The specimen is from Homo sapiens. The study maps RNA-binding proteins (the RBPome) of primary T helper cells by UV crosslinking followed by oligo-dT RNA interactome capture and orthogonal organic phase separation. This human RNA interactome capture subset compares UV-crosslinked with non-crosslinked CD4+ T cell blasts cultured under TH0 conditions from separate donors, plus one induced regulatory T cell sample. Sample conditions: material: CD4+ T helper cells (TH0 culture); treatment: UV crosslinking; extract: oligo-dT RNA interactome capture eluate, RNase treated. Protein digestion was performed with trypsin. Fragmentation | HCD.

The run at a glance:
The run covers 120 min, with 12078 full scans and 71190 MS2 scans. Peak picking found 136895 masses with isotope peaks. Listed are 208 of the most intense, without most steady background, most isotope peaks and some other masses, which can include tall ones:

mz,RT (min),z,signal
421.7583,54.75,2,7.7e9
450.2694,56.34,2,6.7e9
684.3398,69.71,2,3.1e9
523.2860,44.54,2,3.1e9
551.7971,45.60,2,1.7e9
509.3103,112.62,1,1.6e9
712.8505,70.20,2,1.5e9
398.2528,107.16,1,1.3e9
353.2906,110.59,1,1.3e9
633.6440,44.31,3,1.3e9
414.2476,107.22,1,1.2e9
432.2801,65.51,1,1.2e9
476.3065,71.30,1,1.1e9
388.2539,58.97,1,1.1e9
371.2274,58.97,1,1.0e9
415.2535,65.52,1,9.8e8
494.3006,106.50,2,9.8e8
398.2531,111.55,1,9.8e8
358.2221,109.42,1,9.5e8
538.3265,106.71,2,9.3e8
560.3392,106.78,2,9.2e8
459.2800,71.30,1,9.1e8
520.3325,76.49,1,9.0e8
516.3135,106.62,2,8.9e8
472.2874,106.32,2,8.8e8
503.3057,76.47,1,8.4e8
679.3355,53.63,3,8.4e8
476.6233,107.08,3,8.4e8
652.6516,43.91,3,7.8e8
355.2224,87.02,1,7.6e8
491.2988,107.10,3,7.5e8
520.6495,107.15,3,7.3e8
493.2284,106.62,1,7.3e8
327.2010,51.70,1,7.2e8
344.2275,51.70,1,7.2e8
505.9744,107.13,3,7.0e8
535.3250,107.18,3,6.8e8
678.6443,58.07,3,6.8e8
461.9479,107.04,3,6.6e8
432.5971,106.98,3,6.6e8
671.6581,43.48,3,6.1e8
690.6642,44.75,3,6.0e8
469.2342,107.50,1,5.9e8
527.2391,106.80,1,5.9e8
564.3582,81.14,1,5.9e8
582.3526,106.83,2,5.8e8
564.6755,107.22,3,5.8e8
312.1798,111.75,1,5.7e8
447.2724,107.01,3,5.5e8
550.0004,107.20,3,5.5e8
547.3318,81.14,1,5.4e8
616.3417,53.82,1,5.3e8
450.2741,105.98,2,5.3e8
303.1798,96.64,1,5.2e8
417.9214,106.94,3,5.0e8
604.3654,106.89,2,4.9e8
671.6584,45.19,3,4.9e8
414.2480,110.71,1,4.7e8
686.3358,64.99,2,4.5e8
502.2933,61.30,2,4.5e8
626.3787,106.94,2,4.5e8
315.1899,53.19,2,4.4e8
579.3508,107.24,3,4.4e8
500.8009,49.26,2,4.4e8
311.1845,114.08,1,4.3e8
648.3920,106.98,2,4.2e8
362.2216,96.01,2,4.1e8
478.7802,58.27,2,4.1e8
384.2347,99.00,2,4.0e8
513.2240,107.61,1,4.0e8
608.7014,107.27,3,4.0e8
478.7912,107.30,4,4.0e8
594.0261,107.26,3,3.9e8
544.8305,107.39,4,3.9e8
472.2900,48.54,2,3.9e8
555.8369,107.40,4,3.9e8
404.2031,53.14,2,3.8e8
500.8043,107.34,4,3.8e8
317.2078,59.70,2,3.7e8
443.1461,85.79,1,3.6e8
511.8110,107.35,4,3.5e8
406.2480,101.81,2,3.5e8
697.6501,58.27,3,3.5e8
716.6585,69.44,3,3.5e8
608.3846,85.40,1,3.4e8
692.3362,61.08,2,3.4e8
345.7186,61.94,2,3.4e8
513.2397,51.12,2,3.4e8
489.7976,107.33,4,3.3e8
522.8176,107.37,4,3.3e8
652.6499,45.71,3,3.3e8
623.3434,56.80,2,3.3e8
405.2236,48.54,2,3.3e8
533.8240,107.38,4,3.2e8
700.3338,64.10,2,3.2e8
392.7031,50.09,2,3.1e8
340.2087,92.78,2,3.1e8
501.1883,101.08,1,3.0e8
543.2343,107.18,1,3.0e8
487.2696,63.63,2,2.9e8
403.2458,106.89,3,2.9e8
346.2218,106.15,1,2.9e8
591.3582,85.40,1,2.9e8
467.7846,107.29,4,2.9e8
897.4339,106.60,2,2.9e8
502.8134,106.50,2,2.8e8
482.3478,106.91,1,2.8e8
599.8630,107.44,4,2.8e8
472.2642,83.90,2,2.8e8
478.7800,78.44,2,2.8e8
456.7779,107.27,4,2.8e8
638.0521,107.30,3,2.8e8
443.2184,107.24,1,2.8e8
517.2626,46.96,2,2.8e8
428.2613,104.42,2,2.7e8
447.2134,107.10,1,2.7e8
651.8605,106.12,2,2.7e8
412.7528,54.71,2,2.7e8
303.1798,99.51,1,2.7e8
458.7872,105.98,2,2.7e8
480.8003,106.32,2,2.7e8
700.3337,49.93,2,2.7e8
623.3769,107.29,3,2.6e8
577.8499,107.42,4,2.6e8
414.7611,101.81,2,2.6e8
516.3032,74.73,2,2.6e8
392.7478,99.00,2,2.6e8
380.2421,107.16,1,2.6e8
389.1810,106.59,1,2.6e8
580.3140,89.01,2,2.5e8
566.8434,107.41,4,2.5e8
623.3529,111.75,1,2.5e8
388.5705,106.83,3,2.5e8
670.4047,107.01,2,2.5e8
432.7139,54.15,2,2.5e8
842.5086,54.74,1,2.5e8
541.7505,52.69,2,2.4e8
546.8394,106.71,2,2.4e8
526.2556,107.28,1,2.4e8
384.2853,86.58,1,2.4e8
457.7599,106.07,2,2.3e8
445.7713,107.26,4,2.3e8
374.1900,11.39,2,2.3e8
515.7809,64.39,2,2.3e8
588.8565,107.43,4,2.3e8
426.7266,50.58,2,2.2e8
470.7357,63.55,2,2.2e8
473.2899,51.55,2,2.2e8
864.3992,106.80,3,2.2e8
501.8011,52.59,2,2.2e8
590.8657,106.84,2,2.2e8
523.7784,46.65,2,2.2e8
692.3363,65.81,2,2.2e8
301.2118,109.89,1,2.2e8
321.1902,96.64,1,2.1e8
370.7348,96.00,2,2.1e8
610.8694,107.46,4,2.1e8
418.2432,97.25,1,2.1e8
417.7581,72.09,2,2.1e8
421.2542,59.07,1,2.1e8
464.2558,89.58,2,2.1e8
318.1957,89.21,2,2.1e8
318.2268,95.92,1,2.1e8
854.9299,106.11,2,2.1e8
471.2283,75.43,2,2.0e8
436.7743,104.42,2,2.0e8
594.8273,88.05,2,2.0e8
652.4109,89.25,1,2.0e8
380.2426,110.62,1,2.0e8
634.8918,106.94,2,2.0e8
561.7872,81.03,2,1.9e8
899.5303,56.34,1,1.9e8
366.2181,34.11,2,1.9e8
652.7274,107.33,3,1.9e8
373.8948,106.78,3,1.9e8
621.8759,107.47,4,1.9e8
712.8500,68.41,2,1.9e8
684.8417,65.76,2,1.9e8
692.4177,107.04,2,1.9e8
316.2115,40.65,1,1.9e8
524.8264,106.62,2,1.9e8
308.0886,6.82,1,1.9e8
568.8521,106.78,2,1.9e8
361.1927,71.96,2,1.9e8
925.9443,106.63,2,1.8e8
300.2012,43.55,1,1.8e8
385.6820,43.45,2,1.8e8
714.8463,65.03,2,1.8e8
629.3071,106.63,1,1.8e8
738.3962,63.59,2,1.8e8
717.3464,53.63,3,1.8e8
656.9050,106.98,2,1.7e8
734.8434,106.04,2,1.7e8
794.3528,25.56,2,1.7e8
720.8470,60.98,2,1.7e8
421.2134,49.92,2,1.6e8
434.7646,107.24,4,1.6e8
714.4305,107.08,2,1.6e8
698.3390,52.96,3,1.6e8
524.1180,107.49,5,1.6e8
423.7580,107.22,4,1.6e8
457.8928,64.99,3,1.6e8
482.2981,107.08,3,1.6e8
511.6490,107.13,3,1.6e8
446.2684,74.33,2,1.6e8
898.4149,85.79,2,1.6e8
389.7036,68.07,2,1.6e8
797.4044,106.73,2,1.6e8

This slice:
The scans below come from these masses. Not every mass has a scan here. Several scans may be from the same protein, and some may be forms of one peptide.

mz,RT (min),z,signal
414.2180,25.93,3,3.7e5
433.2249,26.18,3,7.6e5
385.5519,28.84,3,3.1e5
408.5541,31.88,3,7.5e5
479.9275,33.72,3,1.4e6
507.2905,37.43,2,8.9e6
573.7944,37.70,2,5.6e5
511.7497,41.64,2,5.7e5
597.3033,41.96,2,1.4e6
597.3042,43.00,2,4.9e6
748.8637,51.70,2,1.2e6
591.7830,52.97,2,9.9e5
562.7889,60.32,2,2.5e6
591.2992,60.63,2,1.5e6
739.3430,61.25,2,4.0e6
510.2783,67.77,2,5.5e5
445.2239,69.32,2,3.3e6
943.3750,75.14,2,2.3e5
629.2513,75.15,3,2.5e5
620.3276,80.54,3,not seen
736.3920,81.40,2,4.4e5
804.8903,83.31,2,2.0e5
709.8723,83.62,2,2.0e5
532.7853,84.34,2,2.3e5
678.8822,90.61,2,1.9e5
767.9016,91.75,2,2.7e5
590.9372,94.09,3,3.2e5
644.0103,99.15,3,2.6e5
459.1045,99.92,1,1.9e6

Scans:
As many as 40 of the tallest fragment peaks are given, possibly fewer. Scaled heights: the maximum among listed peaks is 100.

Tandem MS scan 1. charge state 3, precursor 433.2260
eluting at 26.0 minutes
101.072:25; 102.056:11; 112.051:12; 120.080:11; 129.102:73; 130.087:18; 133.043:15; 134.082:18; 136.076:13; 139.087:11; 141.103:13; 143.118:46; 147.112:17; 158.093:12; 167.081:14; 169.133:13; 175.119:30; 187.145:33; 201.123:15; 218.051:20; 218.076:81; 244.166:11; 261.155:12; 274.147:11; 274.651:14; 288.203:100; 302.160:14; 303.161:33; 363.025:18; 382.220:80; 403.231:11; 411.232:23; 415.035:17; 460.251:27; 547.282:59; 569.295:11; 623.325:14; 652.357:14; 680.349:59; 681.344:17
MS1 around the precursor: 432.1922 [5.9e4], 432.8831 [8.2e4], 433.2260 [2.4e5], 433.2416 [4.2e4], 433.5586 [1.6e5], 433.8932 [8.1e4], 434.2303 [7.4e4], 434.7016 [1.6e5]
ID: (cam)-RPAPSGGASGDLR
Reliability: 70%
What each peak is: y1-NH3 at 158.09; y1 at 175.12; y5 2+ at 274.15; b5-H2O 2+ at 274.65; y2 at 288.20; b6-H2O 2+ at 303.16; b3 at 382.22; y3 at 403.23; y4 at 460.25; y5 at 547.28; b6 at 623.33; a7 at 652.36; b7 at 680.35

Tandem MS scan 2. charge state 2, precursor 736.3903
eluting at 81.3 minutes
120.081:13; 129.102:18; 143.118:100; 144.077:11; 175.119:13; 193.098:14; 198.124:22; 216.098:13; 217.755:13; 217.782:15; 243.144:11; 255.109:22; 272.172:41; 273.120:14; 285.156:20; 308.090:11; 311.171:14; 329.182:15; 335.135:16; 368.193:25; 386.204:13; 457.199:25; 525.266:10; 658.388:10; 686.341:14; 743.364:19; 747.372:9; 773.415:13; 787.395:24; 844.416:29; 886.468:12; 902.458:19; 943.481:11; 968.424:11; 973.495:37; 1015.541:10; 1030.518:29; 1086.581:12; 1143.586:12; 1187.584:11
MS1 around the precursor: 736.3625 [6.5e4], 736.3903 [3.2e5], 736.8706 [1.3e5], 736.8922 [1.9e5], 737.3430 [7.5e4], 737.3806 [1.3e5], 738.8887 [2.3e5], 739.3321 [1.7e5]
ID: (cam)-GGTLLSVTGEVEPR
Reliability: 70%
What each peak is: a2 at 144.08; y1 at 175.12; b3-H2O at 255.11; y2 at 272.17; b3 at 273.12; b4-H2O at 368.19; b4 at 386.20; y6 at 686.34; y7 at 787.40; y8 at 886.47; y9 at 973.50; y10 at 1086.58

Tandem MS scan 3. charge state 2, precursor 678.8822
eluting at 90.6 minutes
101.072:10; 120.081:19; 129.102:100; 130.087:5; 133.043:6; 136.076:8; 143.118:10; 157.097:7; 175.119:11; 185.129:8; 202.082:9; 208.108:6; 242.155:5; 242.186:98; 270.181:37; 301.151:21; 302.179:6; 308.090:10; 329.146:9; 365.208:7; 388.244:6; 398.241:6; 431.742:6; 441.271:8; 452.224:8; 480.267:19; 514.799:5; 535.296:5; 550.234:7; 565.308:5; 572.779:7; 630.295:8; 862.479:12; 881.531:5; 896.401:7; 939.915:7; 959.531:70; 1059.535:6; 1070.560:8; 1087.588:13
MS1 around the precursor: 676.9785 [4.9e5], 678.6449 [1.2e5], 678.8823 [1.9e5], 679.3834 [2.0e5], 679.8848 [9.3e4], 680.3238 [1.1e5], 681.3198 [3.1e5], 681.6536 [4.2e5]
ID: (cam)-VLQPPSILYGGR
Reliability: 80%
What each peak is: immonium Q at 101.07; a1 at 129.10; immonium Y at 136.08; b1 at 157.10; y1 at 175.12; a2 at 242.19; b2 at 270.18; b3 at 398.24; y8 2+ at 431.74; y4 at 452.22; y9 2+ at 480.27; y10-H2O 2+ at 535.30; y5 at 565.31; y8 at 862.48; y9 at 959.53; y10-NH3 at 1070.56; y10 at 1087.59

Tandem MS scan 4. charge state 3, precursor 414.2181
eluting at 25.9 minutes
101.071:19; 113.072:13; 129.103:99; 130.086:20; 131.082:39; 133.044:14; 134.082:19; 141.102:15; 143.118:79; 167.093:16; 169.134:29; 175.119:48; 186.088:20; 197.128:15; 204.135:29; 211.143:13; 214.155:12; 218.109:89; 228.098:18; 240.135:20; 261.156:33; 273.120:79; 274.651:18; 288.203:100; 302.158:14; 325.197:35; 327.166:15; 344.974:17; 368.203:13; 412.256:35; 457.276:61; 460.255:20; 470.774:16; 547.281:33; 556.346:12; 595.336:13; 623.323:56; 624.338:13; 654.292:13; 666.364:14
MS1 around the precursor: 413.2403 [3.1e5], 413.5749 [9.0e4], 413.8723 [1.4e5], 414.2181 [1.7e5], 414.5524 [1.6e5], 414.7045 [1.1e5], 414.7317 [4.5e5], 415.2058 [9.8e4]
ID: RPAPSGGASGDLR
Reliability: 99%
What each peak is: y1 at 175.12; internal GGA at 186.09; internal SGGA at 273.12; b6-H2O 2+ at 274.65; y2 at 288.20; b3 at 325.20; y4 at 460.26; y5 at 547.28; b7 at 623.32

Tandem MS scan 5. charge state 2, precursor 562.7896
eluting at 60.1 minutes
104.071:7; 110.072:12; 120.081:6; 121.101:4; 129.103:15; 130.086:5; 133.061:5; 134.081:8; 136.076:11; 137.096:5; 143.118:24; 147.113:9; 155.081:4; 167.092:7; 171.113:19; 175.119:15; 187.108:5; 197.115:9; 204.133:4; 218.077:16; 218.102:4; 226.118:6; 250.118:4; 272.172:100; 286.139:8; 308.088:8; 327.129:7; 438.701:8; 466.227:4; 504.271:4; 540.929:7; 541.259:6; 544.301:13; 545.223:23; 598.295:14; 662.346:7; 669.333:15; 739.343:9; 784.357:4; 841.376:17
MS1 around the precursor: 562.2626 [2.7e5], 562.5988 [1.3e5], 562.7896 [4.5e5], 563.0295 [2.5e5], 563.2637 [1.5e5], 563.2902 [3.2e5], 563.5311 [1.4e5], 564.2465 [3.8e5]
ID: GLLGDAPNDPR
Reliability: 99%
What each peak is: a2 at 143.12; b2 at 171.11; y1 at 175.12; y2 at 272.17; internal LGD at 286.14; internal PND at 327.13; y5 at 598.30; y6 at 669.33; y7 at 784.36; y8 at 841.38

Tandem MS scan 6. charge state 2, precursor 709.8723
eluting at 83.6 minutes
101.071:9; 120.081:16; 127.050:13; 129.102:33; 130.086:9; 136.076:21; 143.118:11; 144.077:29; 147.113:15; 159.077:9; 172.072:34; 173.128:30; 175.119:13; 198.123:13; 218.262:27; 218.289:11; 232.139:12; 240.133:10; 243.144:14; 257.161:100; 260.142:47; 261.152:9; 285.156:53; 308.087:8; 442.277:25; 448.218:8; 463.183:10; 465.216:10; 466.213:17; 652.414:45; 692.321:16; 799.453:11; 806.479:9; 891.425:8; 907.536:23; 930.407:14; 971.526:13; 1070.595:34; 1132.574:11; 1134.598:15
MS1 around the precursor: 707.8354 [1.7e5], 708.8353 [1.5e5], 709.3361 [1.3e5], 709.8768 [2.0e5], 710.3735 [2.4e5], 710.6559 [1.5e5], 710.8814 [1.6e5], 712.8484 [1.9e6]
ID: (cam)-NLYTAM(ox)PLPIGR
Reliability: 90%
What each peak is: immonium Y at 136.08; a1 at 144.08; b1 at 172.07; y1 at 175.12; y2 at 232.14; a2 at 257.16; b2 at 285.16; y4 at 442.28; b3 at 448.22; y6 at 652.41; y7 at 799.45; y9-CH4SO at 907.54; y9 at 971.53; y10-CH4SO at 1070.60; y10 at 1134.60

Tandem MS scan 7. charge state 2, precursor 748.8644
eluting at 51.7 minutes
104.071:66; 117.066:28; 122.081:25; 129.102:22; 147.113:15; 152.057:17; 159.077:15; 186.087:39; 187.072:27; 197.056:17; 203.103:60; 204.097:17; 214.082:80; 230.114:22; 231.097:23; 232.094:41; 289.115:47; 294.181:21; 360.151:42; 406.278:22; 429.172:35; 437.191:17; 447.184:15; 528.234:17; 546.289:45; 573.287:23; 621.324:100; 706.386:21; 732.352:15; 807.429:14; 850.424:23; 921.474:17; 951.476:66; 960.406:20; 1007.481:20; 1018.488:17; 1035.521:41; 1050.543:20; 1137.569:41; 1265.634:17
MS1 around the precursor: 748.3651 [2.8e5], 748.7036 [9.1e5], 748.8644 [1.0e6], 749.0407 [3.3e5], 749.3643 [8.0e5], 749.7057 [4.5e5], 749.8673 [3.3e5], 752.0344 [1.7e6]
ID: (cam)-SSGASVTTQPTEFK
Reliability: 70%
What each peak is: a1 at 117.07; y1-H2O at 129.10; y1 at 147.11; internal AS at 159.08; internal TT at 203.10; a2 at 204.10; b2-H2O at 214.08; internal TQ at 230.11; internal TE at 231.10; b2 at 232.09; b3 at 289.12; y2 at 294.18; b4 at 360.15; b5-H2O at 429.17; b5 at 447.18; b6-H2O at 528.23; y5 at 621.32; y6-NH3 at 732.35; y7 at 850.42; y8 at 951.48; y9 at 1050.54; y10 at 1137.57; y12 at 1265.63

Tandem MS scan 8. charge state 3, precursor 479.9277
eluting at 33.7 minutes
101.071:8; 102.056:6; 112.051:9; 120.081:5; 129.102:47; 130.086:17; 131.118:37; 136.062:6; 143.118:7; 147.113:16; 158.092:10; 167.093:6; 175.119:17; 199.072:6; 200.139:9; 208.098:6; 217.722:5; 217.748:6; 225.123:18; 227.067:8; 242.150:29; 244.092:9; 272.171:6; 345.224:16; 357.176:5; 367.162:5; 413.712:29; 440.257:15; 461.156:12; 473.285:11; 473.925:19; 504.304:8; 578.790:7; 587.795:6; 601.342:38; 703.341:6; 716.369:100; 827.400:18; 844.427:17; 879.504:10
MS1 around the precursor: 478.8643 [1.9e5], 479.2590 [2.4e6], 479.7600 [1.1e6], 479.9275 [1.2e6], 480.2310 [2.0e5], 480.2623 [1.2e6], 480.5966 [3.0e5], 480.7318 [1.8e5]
ID: EDSVKPGAH(cam)LTVK
Reliability: 35%
What each peak is: a1 at 102.06; y1-H2O at 129.10; y1-NH3 at 130.09; y1 at 147.11; b2-H2O at 227.07; b7 2+ at 357.18; y8 2+ at 440.26; parent-H2O 3+ at 473.93; y9 2+ at 504.30; b11-H2O 2+ at 587.80; y8 at 879.50

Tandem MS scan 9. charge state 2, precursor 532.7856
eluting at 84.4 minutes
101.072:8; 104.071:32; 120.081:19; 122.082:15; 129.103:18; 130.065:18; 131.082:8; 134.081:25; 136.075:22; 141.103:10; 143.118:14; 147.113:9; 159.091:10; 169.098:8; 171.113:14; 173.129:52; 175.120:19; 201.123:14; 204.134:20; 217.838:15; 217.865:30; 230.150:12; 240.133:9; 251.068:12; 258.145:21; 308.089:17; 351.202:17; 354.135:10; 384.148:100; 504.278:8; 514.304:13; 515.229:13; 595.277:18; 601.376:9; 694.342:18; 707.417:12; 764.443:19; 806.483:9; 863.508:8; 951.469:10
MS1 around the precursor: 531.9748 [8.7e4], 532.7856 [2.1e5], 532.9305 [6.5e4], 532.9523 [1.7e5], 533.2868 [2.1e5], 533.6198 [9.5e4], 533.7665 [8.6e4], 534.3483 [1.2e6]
ID: LGSLVDE(cam)FK
Reliability: 30%
Alternatives: LGSLVD(cam)EFK - 20%
The site of the modification is ambiguous.
What each peak is for the first candidate: immonium F at 120.08; y1-H2O at 129.10; a2 at 143.12; y1 at 147.11; b2 at 171.11; a3 at 230.15; b3-H2O at 240.13; b3 at 258.15; y4 at 595.28; y5 at 694.34

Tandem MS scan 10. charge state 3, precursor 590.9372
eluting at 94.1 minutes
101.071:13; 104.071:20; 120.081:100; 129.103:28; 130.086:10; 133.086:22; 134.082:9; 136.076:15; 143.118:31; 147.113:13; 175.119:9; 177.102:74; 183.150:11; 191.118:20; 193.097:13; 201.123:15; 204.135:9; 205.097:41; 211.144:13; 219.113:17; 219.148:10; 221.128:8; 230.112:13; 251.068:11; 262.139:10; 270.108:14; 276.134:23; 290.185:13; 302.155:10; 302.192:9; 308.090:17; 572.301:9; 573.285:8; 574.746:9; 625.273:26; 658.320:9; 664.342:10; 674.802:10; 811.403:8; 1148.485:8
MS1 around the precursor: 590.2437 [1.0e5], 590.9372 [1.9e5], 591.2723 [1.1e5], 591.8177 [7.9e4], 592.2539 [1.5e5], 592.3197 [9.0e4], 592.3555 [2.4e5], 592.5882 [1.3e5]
ID: GFAFVTFDDH(cam)DTVDK
Reliability: 45%
Alternatives: GFAFVTFDDHD(cam)TVDK - 10%; GFAFVTFDD(cam)HDTVDK - 10%; GFAFVTFD(cam)DHDTVDK - 10%
The site of the modification is ambiguous.
What each peak is for the first candidate: immonium F at 120.08; y1-H2O at 129.10; y1-NH3 at 130.09; y1 at 147.11; a2 at 177.10; internal FA-CO at 191.12; internal VT at 201.12; b2 at 205.10; internal FA at 219.11; y2 at 262.14; b3 at 276.13; y9 2+ at 574.75; y10 2+ at 625.27; y11 2+ at 674.80; y9 at 1148.49

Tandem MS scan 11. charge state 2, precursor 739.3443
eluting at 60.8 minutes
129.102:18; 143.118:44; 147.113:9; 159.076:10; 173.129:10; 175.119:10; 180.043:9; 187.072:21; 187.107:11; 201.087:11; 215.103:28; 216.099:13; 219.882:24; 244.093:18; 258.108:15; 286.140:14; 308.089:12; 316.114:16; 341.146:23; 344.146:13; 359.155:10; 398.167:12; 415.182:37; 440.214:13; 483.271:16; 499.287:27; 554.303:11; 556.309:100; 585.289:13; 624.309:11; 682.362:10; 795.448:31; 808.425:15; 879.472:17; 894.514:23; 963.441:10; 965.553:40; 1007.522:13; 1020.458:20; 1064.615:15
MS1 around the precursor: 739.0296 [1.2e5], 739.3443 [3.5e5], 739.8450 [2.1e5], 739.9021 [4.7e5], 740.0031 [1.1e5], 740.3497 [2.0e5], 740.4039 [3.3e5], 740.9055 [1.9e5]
ID: GEATVSFDD(cam)PPSAK
Reliability: 15%
Alternatives: GEATVSFD(cam)DPPSAK - 15%
The site of the modification is ambiguous.
What each peak is for the first candidate: y1-H2O at 129.10; y1 at 147.11; a2 at 159.08; b2 at 187.07; b3 at 258.11; b4-H2O at 341.15; b4 at 359.16; b5-H2O at 440.21; y5 at 499.29; y9 at 1020.46

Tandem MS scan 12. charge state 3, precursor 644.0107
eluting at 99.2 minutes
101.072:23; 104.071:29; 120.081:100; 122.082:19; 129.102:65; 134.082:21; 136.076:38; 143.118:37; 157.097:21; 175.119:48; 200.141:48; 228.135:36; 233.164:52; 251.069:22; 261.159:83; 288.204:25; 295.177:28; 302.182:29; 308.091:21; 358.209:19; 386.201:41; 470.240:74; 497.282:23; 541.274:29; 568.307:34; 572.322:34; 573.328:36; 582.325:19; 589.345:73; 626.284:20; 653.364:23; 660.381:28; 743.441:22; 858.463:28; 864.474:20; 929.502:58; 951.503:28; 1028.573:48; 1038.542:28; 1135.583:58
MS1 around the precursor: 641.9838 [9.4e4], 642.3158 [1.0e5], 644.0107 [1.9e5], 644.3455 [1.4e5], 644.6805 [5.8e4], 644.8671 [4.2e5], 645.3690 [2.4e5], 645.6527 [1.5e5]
ID: (cam)-AVGTPVAAAPSSGFAPGFLR
Reliability: 70%
What each peak is: a1 at 101.07; immonium F at 120.08; internal VG-CO at 129.10; internal VG at 157.10; y1 at 175.12; a2 at 200.14; b2 at 228.14; internal FL-CO at 233.16; internal FL at 261.16; y2 at 288.20; y5 2+ at 295.18; a4 at 358.21; b4 at 386.20; y11 2+ at 568.31; y5-NH3 at 572.32; b6 at 582.33; y5 at 589.35; b7 at 653.36; y6 at 660.38; y8 at 864.47; y9 at 951.50; y10 at 1038.54; y11 at 1135.58

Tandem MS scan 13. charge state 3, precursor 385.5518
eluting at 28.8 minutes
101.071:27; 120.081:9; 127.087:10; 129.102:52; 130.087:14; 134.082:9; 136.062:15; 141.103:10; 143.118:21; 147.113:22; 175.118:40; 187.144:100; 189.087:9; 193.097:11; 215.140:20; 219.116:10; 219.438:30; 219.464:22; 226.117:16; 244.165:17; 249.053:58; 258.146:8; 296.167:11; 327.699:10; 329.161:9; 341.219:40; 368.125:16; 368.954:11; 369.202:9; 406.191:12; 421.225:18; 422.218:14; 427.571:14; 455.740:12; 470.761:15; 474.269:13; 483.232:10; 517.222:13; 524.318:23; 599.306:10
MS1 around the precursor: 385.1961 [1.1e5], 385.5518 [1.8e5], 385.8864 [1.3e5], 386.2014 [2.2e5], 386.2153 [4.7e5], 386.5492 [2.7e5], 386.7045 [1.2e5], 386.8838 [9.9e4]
ID: TLVNKEEPPK
Reliability: 99%
What each peak is: y1-H2O at 129.10; y1-NH3 at 130.09; y1 at 147.11; a2 at 187.14; b2 at 215.14; y2 at 244.17; y3 at 341.22; y7 2+ at 421.23; y8 2+ at 470.76; y5 at 599.31

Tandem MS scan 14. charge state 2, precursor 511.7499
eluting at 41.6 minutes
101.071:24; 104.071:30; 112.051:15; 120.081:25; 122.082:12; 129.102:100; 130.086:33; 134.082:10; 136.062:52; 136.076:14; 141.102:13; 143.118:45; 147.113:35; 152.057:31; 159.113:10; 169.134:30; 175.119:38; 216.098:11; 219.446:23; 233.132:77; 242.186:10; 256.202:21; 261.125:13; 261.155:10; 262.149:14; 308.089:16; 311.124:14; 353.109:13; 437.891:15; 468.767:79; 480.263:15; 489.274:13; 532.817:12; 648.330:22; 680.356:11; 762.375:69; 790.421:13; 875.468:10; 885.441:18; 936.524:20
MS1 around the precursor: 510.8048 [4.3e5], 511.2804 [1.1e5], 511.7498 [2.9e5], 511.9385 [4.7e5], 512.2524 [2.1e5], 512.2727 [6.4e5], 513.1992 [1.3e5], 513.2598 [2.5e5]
ID: M(ox)INTD(cam)LSR
Reliability: 70%
What each peak is: y1 at 175.12; a2 at 233.13; b2 at 261.13; y2 at 262.15; y5 at 648.33; y6 at 762.38; y7 at 875.47

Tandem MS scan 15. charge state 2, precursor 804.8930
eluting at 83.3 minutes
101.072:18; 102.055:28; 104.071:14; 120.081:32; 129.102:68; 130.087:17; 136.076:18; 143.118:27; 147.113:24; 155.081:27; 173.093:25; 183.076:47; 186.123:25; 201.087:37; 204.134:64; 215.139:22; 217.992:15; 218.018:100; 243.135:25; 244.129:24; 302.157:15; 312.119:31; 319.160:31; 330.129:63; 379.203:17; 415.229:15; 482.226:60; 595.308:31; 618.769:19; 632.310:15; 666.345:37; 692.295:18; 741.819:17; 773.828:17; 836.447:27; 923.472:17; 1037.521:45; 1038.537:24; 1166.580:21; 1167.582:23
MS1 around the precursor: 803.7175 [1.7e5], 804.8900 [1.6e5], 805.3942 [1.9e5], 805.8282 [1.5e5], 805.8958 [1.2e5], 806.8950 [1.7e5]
ID: EAELENSGLALYDGK
Reliability: 99%
What each peak is: a1 at 102.06; y1-H2O at 129.10; y1-NH3 at 130.09; immonium Y at 136.08; y1 at 147.11; a2 at 173.09; b2-H2O at 183.08; y2-H2O at 186.12; b2 at 201.09; y2 at 204.13; internal EL-CO at 215.14; internal EL at 243.14; b3-H2O at 312.12; y3 at 319.16; b3 at 330.13; y4 at 482.23; y5 at 595.31; y6 at 666.35; y8 at 836.45; y9 at 923.47; y10 at 1037.52; y11 at 1166.58; y11 isotope at 1167.58

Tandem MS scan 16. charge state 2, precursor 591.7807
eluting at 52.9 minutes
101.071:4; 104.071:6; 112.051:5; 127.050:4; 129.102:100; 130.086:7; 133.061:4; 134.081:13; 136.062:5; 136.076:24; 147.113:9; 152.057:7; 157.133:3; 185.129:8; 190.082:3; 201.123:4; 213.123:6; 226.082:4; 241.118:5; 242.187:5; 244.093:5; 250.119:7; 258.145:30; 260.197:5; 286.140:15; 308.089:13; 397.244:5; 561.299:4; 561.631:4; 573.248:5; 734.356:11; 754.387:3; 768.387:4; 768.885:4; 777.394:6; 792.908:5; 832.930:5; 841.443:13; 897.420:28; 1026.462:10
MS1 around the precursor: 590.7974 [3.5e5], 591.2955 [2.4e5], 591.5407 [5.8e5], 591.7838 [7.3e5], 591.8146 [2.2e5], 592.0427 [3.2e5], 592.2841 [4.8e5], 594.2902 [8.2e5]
ID: (cam)-VEYSEEELK
Reliability: 70%
What each peak is: a1 at 129.10; y1-NH3 at 130.09; immonium Y at 136.08; y1 at 147.11; y2-H2O at 242.19; a2 at 258.15; y2 at 260.20; b2 at 286.14; y6 at 734.36; y7 at 897.42; y8 at 1026.46

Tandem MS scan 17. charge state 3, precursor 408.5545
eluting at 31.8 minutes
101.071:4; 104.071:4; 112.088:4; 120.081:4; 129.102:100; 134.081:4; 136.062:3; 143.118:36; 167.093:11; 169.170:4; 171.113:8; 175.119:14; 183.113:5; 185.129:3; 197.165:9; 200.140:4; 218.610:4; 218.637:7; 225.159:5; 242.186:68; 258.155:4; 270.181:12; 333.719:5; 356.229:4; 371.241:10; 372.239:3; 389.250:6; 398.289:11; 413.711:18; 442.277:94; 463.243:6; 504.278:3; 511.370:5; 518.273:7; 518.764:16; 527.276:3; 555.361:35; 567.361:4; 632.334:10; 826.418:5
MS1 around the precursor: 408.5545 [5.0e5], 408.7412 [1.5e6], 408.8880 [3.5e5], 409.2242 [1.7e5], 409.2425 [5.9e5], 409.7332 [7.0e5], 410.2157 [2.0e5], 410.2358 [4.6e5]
ID: AVQVH(cam)QDTLR
Reliability: 90%
What each peak is: immonium Q at 101.07; immonium R-NH3 at 112.09; a2 at 143.12; b2 at 171.11; y1 at 175.12; y3-H2O at 371.24; y3 at 389.25; y6 2+ at 413.71; y7 2+ at 463.24; y4 at 504.28; y8-H2O 2+ at 518.27; y8-NH3 2+ at 518.76; y8 2+ at 527.28; y5 at 632.33; y6 at 826.42

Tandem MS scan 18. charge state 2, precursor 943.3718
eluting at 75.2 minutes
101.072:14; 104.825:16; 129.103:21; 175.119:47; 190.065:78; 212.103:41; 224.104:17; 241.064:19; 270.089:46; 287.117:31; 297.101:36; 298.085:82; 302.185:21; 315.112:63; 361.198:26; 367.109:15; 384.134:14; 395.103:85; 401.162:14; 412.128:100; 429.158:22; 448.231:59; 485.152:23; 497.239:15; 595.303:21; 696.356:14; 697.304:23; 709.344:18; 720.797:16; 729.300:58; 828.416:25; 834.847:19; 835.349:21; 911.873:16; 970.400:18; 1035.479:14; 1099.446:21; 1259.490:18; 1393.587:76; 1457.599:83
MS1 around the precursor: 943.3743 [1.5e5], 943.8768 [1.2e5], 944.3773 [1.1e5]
ID: (cam)-C(cam)PNPTC(cam)ENM(ox)NFSWR
Reliability: 85%
What each peak is: y1 at 175.12; a1 at 190.07; internal PN at 212.10; a2 at 287.12; b2-H2O at 297.10; b2 at 315.11; y2 at 361.20; a3 at 401.16; b3-NH3 at 412.13; b3 at 429.16; y3 at 448.23; y4 at 595.30; y11-CH4SO 2+ at 697.30; y5 at 709.34; y11-NH3 2+ at 720.80; y11 2+ at 729.30; y13 2+ at 834.85; y13 2+ isotope at 835.35; y8 at 1099.45; y9 at 1259.49; y11-CH4SO at 1393.59; y11 at 1457.60

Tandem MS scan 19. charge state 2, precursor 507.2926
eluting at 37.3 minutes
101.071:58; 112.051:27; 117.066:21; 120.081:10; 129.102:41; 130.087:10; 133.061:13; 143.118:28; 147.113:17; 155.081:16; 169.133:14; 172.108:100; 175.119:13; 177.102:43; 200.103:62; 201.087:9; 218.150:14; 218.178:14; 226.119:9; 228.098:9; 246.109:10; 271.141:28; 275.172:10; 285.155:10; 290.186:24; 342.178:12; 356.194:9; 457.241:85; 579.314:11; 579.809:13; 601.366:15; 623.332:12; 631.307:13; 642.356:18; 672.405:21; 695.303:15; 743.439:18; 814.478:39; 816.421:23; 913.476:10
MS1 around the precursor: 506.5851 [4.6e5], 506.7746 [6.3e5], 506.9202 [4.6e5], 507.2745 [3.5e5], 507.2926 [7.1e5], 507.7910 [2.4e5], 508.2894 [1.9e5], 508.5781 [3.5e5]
ID: (cam)-AAAAAAALQAK
Reliability: 70%
What each peak is: a1 at 101.07; y1-H2O at 129.10; y1-NH3 at 130.09; y1 at 147.11; a2 at 172.11; b2 at 200.10; y2 at 218.15; b3 at 271.14; internal AAAA at 285.16; b4 at 342.18; y6 at 601.37; y7 at 672.41; y8 at 743.44; y9 at 814.48

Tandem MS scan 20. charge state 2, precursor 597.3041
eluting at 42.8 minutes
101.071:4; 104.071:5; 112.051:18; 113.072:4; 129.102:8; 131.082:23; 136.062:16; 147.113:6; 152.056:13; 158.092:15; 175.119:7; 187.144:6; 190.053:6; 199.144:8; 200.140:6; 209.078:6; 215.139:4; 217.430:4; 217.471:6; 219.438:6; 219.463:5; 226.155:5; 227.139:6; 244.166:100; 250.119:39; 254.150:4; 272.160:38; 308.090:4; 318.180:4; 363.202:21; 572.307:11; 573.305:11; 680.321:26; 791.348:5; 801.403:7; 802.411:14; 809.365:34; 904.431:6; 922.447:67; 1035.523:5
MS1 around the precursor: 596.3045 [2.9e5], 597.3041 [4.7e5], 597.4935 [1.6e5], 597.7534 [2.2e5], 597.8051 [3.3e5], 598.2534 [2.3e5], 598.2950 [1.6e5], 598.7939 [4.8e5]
ID: (cam)-TLLEADPYSK
Reliability: 60%
What each peak is: y1-H2O at 129.10; a1 at 131.08; y1 at 147.11; a2 at 244.17; b2-H2O at 254.15; b2 at 272.16; y6 at 680.32; y7-H2O at 791.35; y7 at 809.37; y8-H2O at 904.43; y8 at 922.45; y9 at 1035.52

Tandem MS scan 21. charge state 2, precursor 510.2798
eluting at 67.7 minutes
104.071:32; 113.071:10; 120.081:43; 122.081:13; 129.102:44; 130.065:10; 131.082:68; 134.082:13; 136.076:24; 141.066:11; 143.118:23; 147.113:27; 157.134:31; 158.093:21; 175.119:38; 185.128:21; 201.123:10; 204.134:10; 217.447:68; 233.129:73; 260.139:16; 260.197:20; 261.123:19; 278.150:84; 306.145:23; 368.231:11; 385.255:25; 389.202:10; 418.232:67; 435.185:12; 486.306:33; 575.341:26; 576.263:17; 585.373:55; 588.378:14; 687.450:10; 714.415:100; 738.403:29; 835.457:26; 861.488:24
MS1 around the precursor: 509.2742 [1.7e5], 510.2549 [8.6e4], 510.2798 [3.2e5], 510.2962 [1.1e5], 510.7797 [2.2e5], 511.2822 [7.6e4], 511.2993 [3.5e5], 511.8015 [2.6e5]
ID: (cam)-TFEVTPIR
Reliability: 80%
What each peak is: immonium F at 120.08; a1 at 131.08; y1-NH3 at 158.09; y1 at 175.12; internal VT at 201.12; a2 at 278.15; b2 at 306.15; y3-NH3 at 368.23; y3 at 385.26; b3 at 435.19; y4 at 486.31; y5 at 585.37; y6 at 714.42; y7 at 861.49

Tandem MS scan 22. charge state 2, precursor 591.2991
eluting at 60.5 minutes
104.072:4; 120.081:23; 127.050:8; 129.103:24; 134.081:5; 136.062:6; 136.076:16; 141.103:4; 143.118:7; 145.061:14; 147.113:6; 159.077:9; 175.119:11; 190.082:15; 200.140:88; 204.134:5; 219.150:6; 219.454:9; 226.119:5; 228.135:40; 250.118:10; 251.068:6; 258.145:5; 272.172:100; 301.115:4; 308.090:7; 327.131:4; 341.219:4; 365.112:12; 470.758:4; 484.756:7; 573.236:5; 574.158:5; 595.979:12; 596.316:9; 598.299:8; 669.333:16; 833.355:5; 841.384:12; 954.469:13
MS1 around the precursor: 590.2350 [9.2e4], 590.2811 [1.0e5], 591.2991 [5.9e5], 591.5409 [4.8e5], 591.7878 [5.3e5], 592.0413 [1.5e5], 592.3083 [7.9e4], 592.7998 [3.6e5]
Relative to scan 5, this peptide measures about 57.02 Da heavier. The peaks in common include scan 5's y1, y2, y5, y6 and y8. Moved by the same mass: that scan's b2 to 228.14.
ID: (cam)-GLLGDAPNDPR
Reliability: 65%
What each peak is: y1 at 175.12; a2 at 200.14; b2 at 228.14; y2 at 272.17; internal PND at 327.13; b3 at 341.22; y5 at 598.30; y6 at 669.33; y8 at 841.38; y9 at 954.47

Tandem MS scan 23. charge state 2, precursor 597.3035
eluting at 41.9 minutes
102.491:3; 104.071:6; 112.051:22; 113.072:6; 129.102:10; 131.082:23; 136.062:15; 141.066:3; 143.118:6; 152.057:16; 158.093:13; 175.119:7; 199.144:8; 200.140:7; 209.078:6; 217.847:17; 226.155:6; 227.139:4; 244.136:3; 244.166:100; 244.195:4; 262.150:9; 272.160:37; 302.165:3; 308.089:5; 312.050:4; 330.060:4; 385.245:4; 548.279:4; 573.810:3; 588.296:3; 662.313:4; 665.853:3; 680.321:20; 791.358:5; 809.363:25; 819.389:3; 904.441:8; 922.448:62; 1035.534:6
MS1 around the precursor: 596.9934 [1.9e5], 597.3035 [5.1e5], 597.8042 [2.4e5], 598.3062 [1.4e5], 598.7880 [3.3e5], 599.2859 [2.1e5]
ID: (cam)-TLLEADPYSK
Reliability: 30%
What each peak is: y1-H2O at 129.10; a1 at 131.08; a2 at 244.17; b2 at 272.16; b3 at 385.25; parent-H2O 2+ at 588.30; y6-H2O at 662.31; y6 at 680.32; y7-H2O at 791.36; y7 at 809.36; y8-H2O at 904.44; y8 at 922.45; y9 at 1035.53

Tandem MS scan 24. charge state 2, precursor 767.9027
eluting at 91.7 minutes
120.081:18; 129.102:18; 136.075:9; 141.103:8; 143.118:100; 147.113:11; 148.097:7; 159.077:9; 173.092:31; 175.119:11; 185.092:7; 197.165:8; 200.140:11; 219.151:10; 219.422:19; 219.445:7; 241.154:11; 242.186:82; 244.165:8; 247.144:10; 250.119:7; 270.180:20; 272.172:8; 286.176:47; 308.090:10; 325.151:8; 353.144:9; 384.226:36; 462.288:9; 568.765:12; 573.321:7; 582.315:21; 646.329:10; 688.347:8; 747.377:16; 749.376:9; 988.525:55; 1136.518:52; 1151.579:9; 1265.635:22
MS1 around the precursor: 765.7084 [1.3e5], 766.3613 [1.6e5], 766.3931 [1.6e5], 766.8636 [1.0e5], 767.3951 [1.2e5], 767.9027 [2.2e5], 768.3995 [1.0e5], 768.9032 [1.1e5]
ID: (cam)-LVNYPGFNISTPR
Reliability: 35%
What each peak is: immonium F at 120.08; immonium Y at 136.08; a1 at 143.12; y1 at 175.12; a2 at 242.19; b2 at 270.18; y2 at 272.17; b3 at 384.23; y9 at 988.53; y10 at 1151.58; y11 at 1265.64

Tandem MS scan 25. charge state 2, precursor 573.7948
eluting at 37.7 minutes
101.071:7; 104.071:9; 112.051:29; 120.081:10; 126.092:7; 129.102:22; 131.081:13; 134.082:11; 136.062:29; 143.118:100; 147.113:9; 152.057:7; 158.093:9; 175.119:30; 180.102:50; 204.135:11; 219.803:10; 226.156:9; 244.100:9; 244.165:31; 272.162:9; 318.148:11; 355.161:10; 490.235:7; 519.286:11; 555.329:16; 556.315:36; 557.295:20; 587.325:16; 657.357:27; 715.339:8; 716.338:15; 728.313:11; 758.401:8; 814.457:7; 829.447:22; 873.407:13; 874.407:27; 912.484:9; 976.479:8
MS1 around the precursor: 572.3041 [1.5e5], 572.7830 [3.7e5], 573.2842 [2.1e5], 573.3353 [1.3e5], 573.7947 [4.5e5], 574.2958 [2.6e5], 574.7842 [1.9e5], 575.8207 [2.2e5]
ID: (cam)-IM(ox)ATPEQVGK
Reliability: 85%
What each peak is: immonium Q at 101.07; y1-H2O at 129.10; a1 at 143.12; y1 at 147.11; y2 at 204.14; b2 at 318.15; internal PEQ at 355.16; b4 at 490.24; y6 at 657.36; y7 at 758.40; y8 at 829.45; y9-CH4SO at 912.48; y9 at 976.48

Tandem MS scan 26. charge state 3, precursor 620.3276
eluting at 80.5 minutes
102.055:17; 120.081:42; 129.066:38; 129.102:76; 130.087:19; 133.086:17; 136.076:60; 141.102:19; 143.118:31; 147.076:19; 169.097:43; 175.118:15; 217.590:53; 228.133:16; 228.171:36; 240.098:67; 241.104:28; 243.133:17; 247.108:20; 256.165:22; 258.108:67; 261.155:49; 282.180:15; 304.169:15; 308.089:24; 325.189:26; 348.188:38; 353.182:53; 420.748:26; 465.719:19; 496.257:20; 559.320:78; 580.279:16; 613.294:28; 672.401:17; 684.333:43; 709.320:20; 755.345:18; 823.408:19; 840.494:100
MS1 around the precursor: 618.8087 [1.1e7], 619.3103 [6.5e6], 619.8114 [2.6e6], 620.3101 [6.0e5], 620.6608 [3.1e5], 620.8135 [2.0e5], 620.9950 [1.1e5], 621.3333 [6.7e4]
ID: (cam)-VVQNDAYTAPALPSSIR
Reliability: 35%
What each peak is: a1 at 129.10; immonium Y at 136.08; y1 at 175.12; a2 at 228.17; b2 at 256.17; internal PAL at 282.18; y8 2+ at 420.75; y5 at 559.32; b5 at 613.29; y6 at 672.40; b6 at 684.33; y8 at 840.49

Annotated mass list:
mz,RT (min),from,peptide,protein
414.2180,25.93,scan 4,RPAPSGGASGDLR,ZFP36L2
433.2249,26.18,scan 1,(cam)-RPAPSGGASGDLR (uncertain),"ZFP36L2, if the peptide is right"
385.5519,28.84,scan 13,TLVNKEEPPK,POLDIP3
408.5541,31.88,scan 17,AVQVH(cam)QDTLR,AGO2 (or a close relative)
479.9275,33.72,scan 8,EDSVKPGAH(cam)LTVK (only a guess),"HNRNPA3, if the peptide is right"
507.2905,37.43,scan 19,(cam)-AAAAAAALQAK (uncertain),"RPL4, if the peptide is right"
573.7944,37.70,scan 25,(cam)-IM(ox)ATPEQVGK,XRCC6
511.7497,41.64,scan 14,M(ox)INTD(cam)LSR (uncertain),"RPL4, if the peptide is right"
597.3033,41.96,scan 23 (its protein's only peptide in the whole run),(cam)-TLLEADPYSK (only a guess),"ATM, if the peptide is right (rests on one peptide)"
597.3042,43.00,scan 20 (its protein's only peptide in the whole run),(cam)-TLLEADPYSK (uncertain),"ATM, if the peptide is right (rests on one peptide)"
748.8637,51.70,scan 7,(cam)-SSGASVTTQPTEFK (uncertain),"POLDIP3, if the peptide is right"
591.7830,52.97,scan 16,(cam)-VEYSEEELK (uncertain),"XRCC6, if the peptide is right"
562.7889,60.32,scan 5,GLLGDAPNDPR,CSTF2 (or a close relative)
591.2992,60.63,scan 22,(cam)-GLLGDAPNDPR (uncertain),"CSTF2 (or a close relative), if the peptide is right"
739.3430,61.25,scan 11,GEATVSFDD(cam)PPSAK (only a guess),"FUS (or a close relative), if the peptide is right"
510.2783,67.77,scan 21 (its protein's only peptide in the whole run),(cam)-TFEVTPIR (uncertain),"LBR, if the peptide is right (rests on one peptide)"
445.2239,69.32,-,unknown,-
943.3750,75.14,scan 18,(cam)-C(cam)PNPTC(cam)ENM(ox)NFSWR,FUS
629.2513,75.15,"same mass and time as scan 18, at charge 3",(cam)-C(cam)PNPTC(cam)ENM(ox)NFSWR,FUS
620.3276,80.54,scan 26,(cam)-VVQNDAYTAPALPSSIR (only a guess),"POLDIP3, if the peptide is right"
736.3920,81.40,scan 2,(cam)-GGTLLSVTGEVEPR (uncertain),"CSTF2 (or a close relative), if the peptide is right"
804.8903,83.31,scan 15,EAELENSGLALYDGK,ZCCHC8
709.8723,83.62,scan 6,(cam)-NLYTAM(ox)PLPIGR,AGO2
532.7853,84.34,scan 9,LGSLVDE(cam)FK (only a guess),"XRCC6, if the peptide is right"
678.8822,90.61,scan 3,(cam)-VLQPPSILYGGR (uncertain),"AGO2, if the peptide is right"
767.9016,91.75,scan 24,(cam)-LVNYPGFNISTPR (only a guess),"ZCCHC8, if the peptide is right"
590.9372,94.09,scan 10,GFAFVTFDDH(cam)DTVDK (only a guess),"HNRNPA3, if the peptide is right"
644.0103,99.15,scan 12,(cam)-AVGTPVAAAPSSGFAPGFLR (uncertain),"ZFP36L2, if the peptide is right"
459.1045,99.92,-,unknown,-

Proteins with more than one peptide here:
- Scans 6 and 17: 2 peptides of Protein argonaute-2 (AGO2, Q9UKV8). These scans cover residues 99-110 and 845-854 of its 859 residues. 1 of the peptides could also come from a close relative. Scan 3 may belong here too.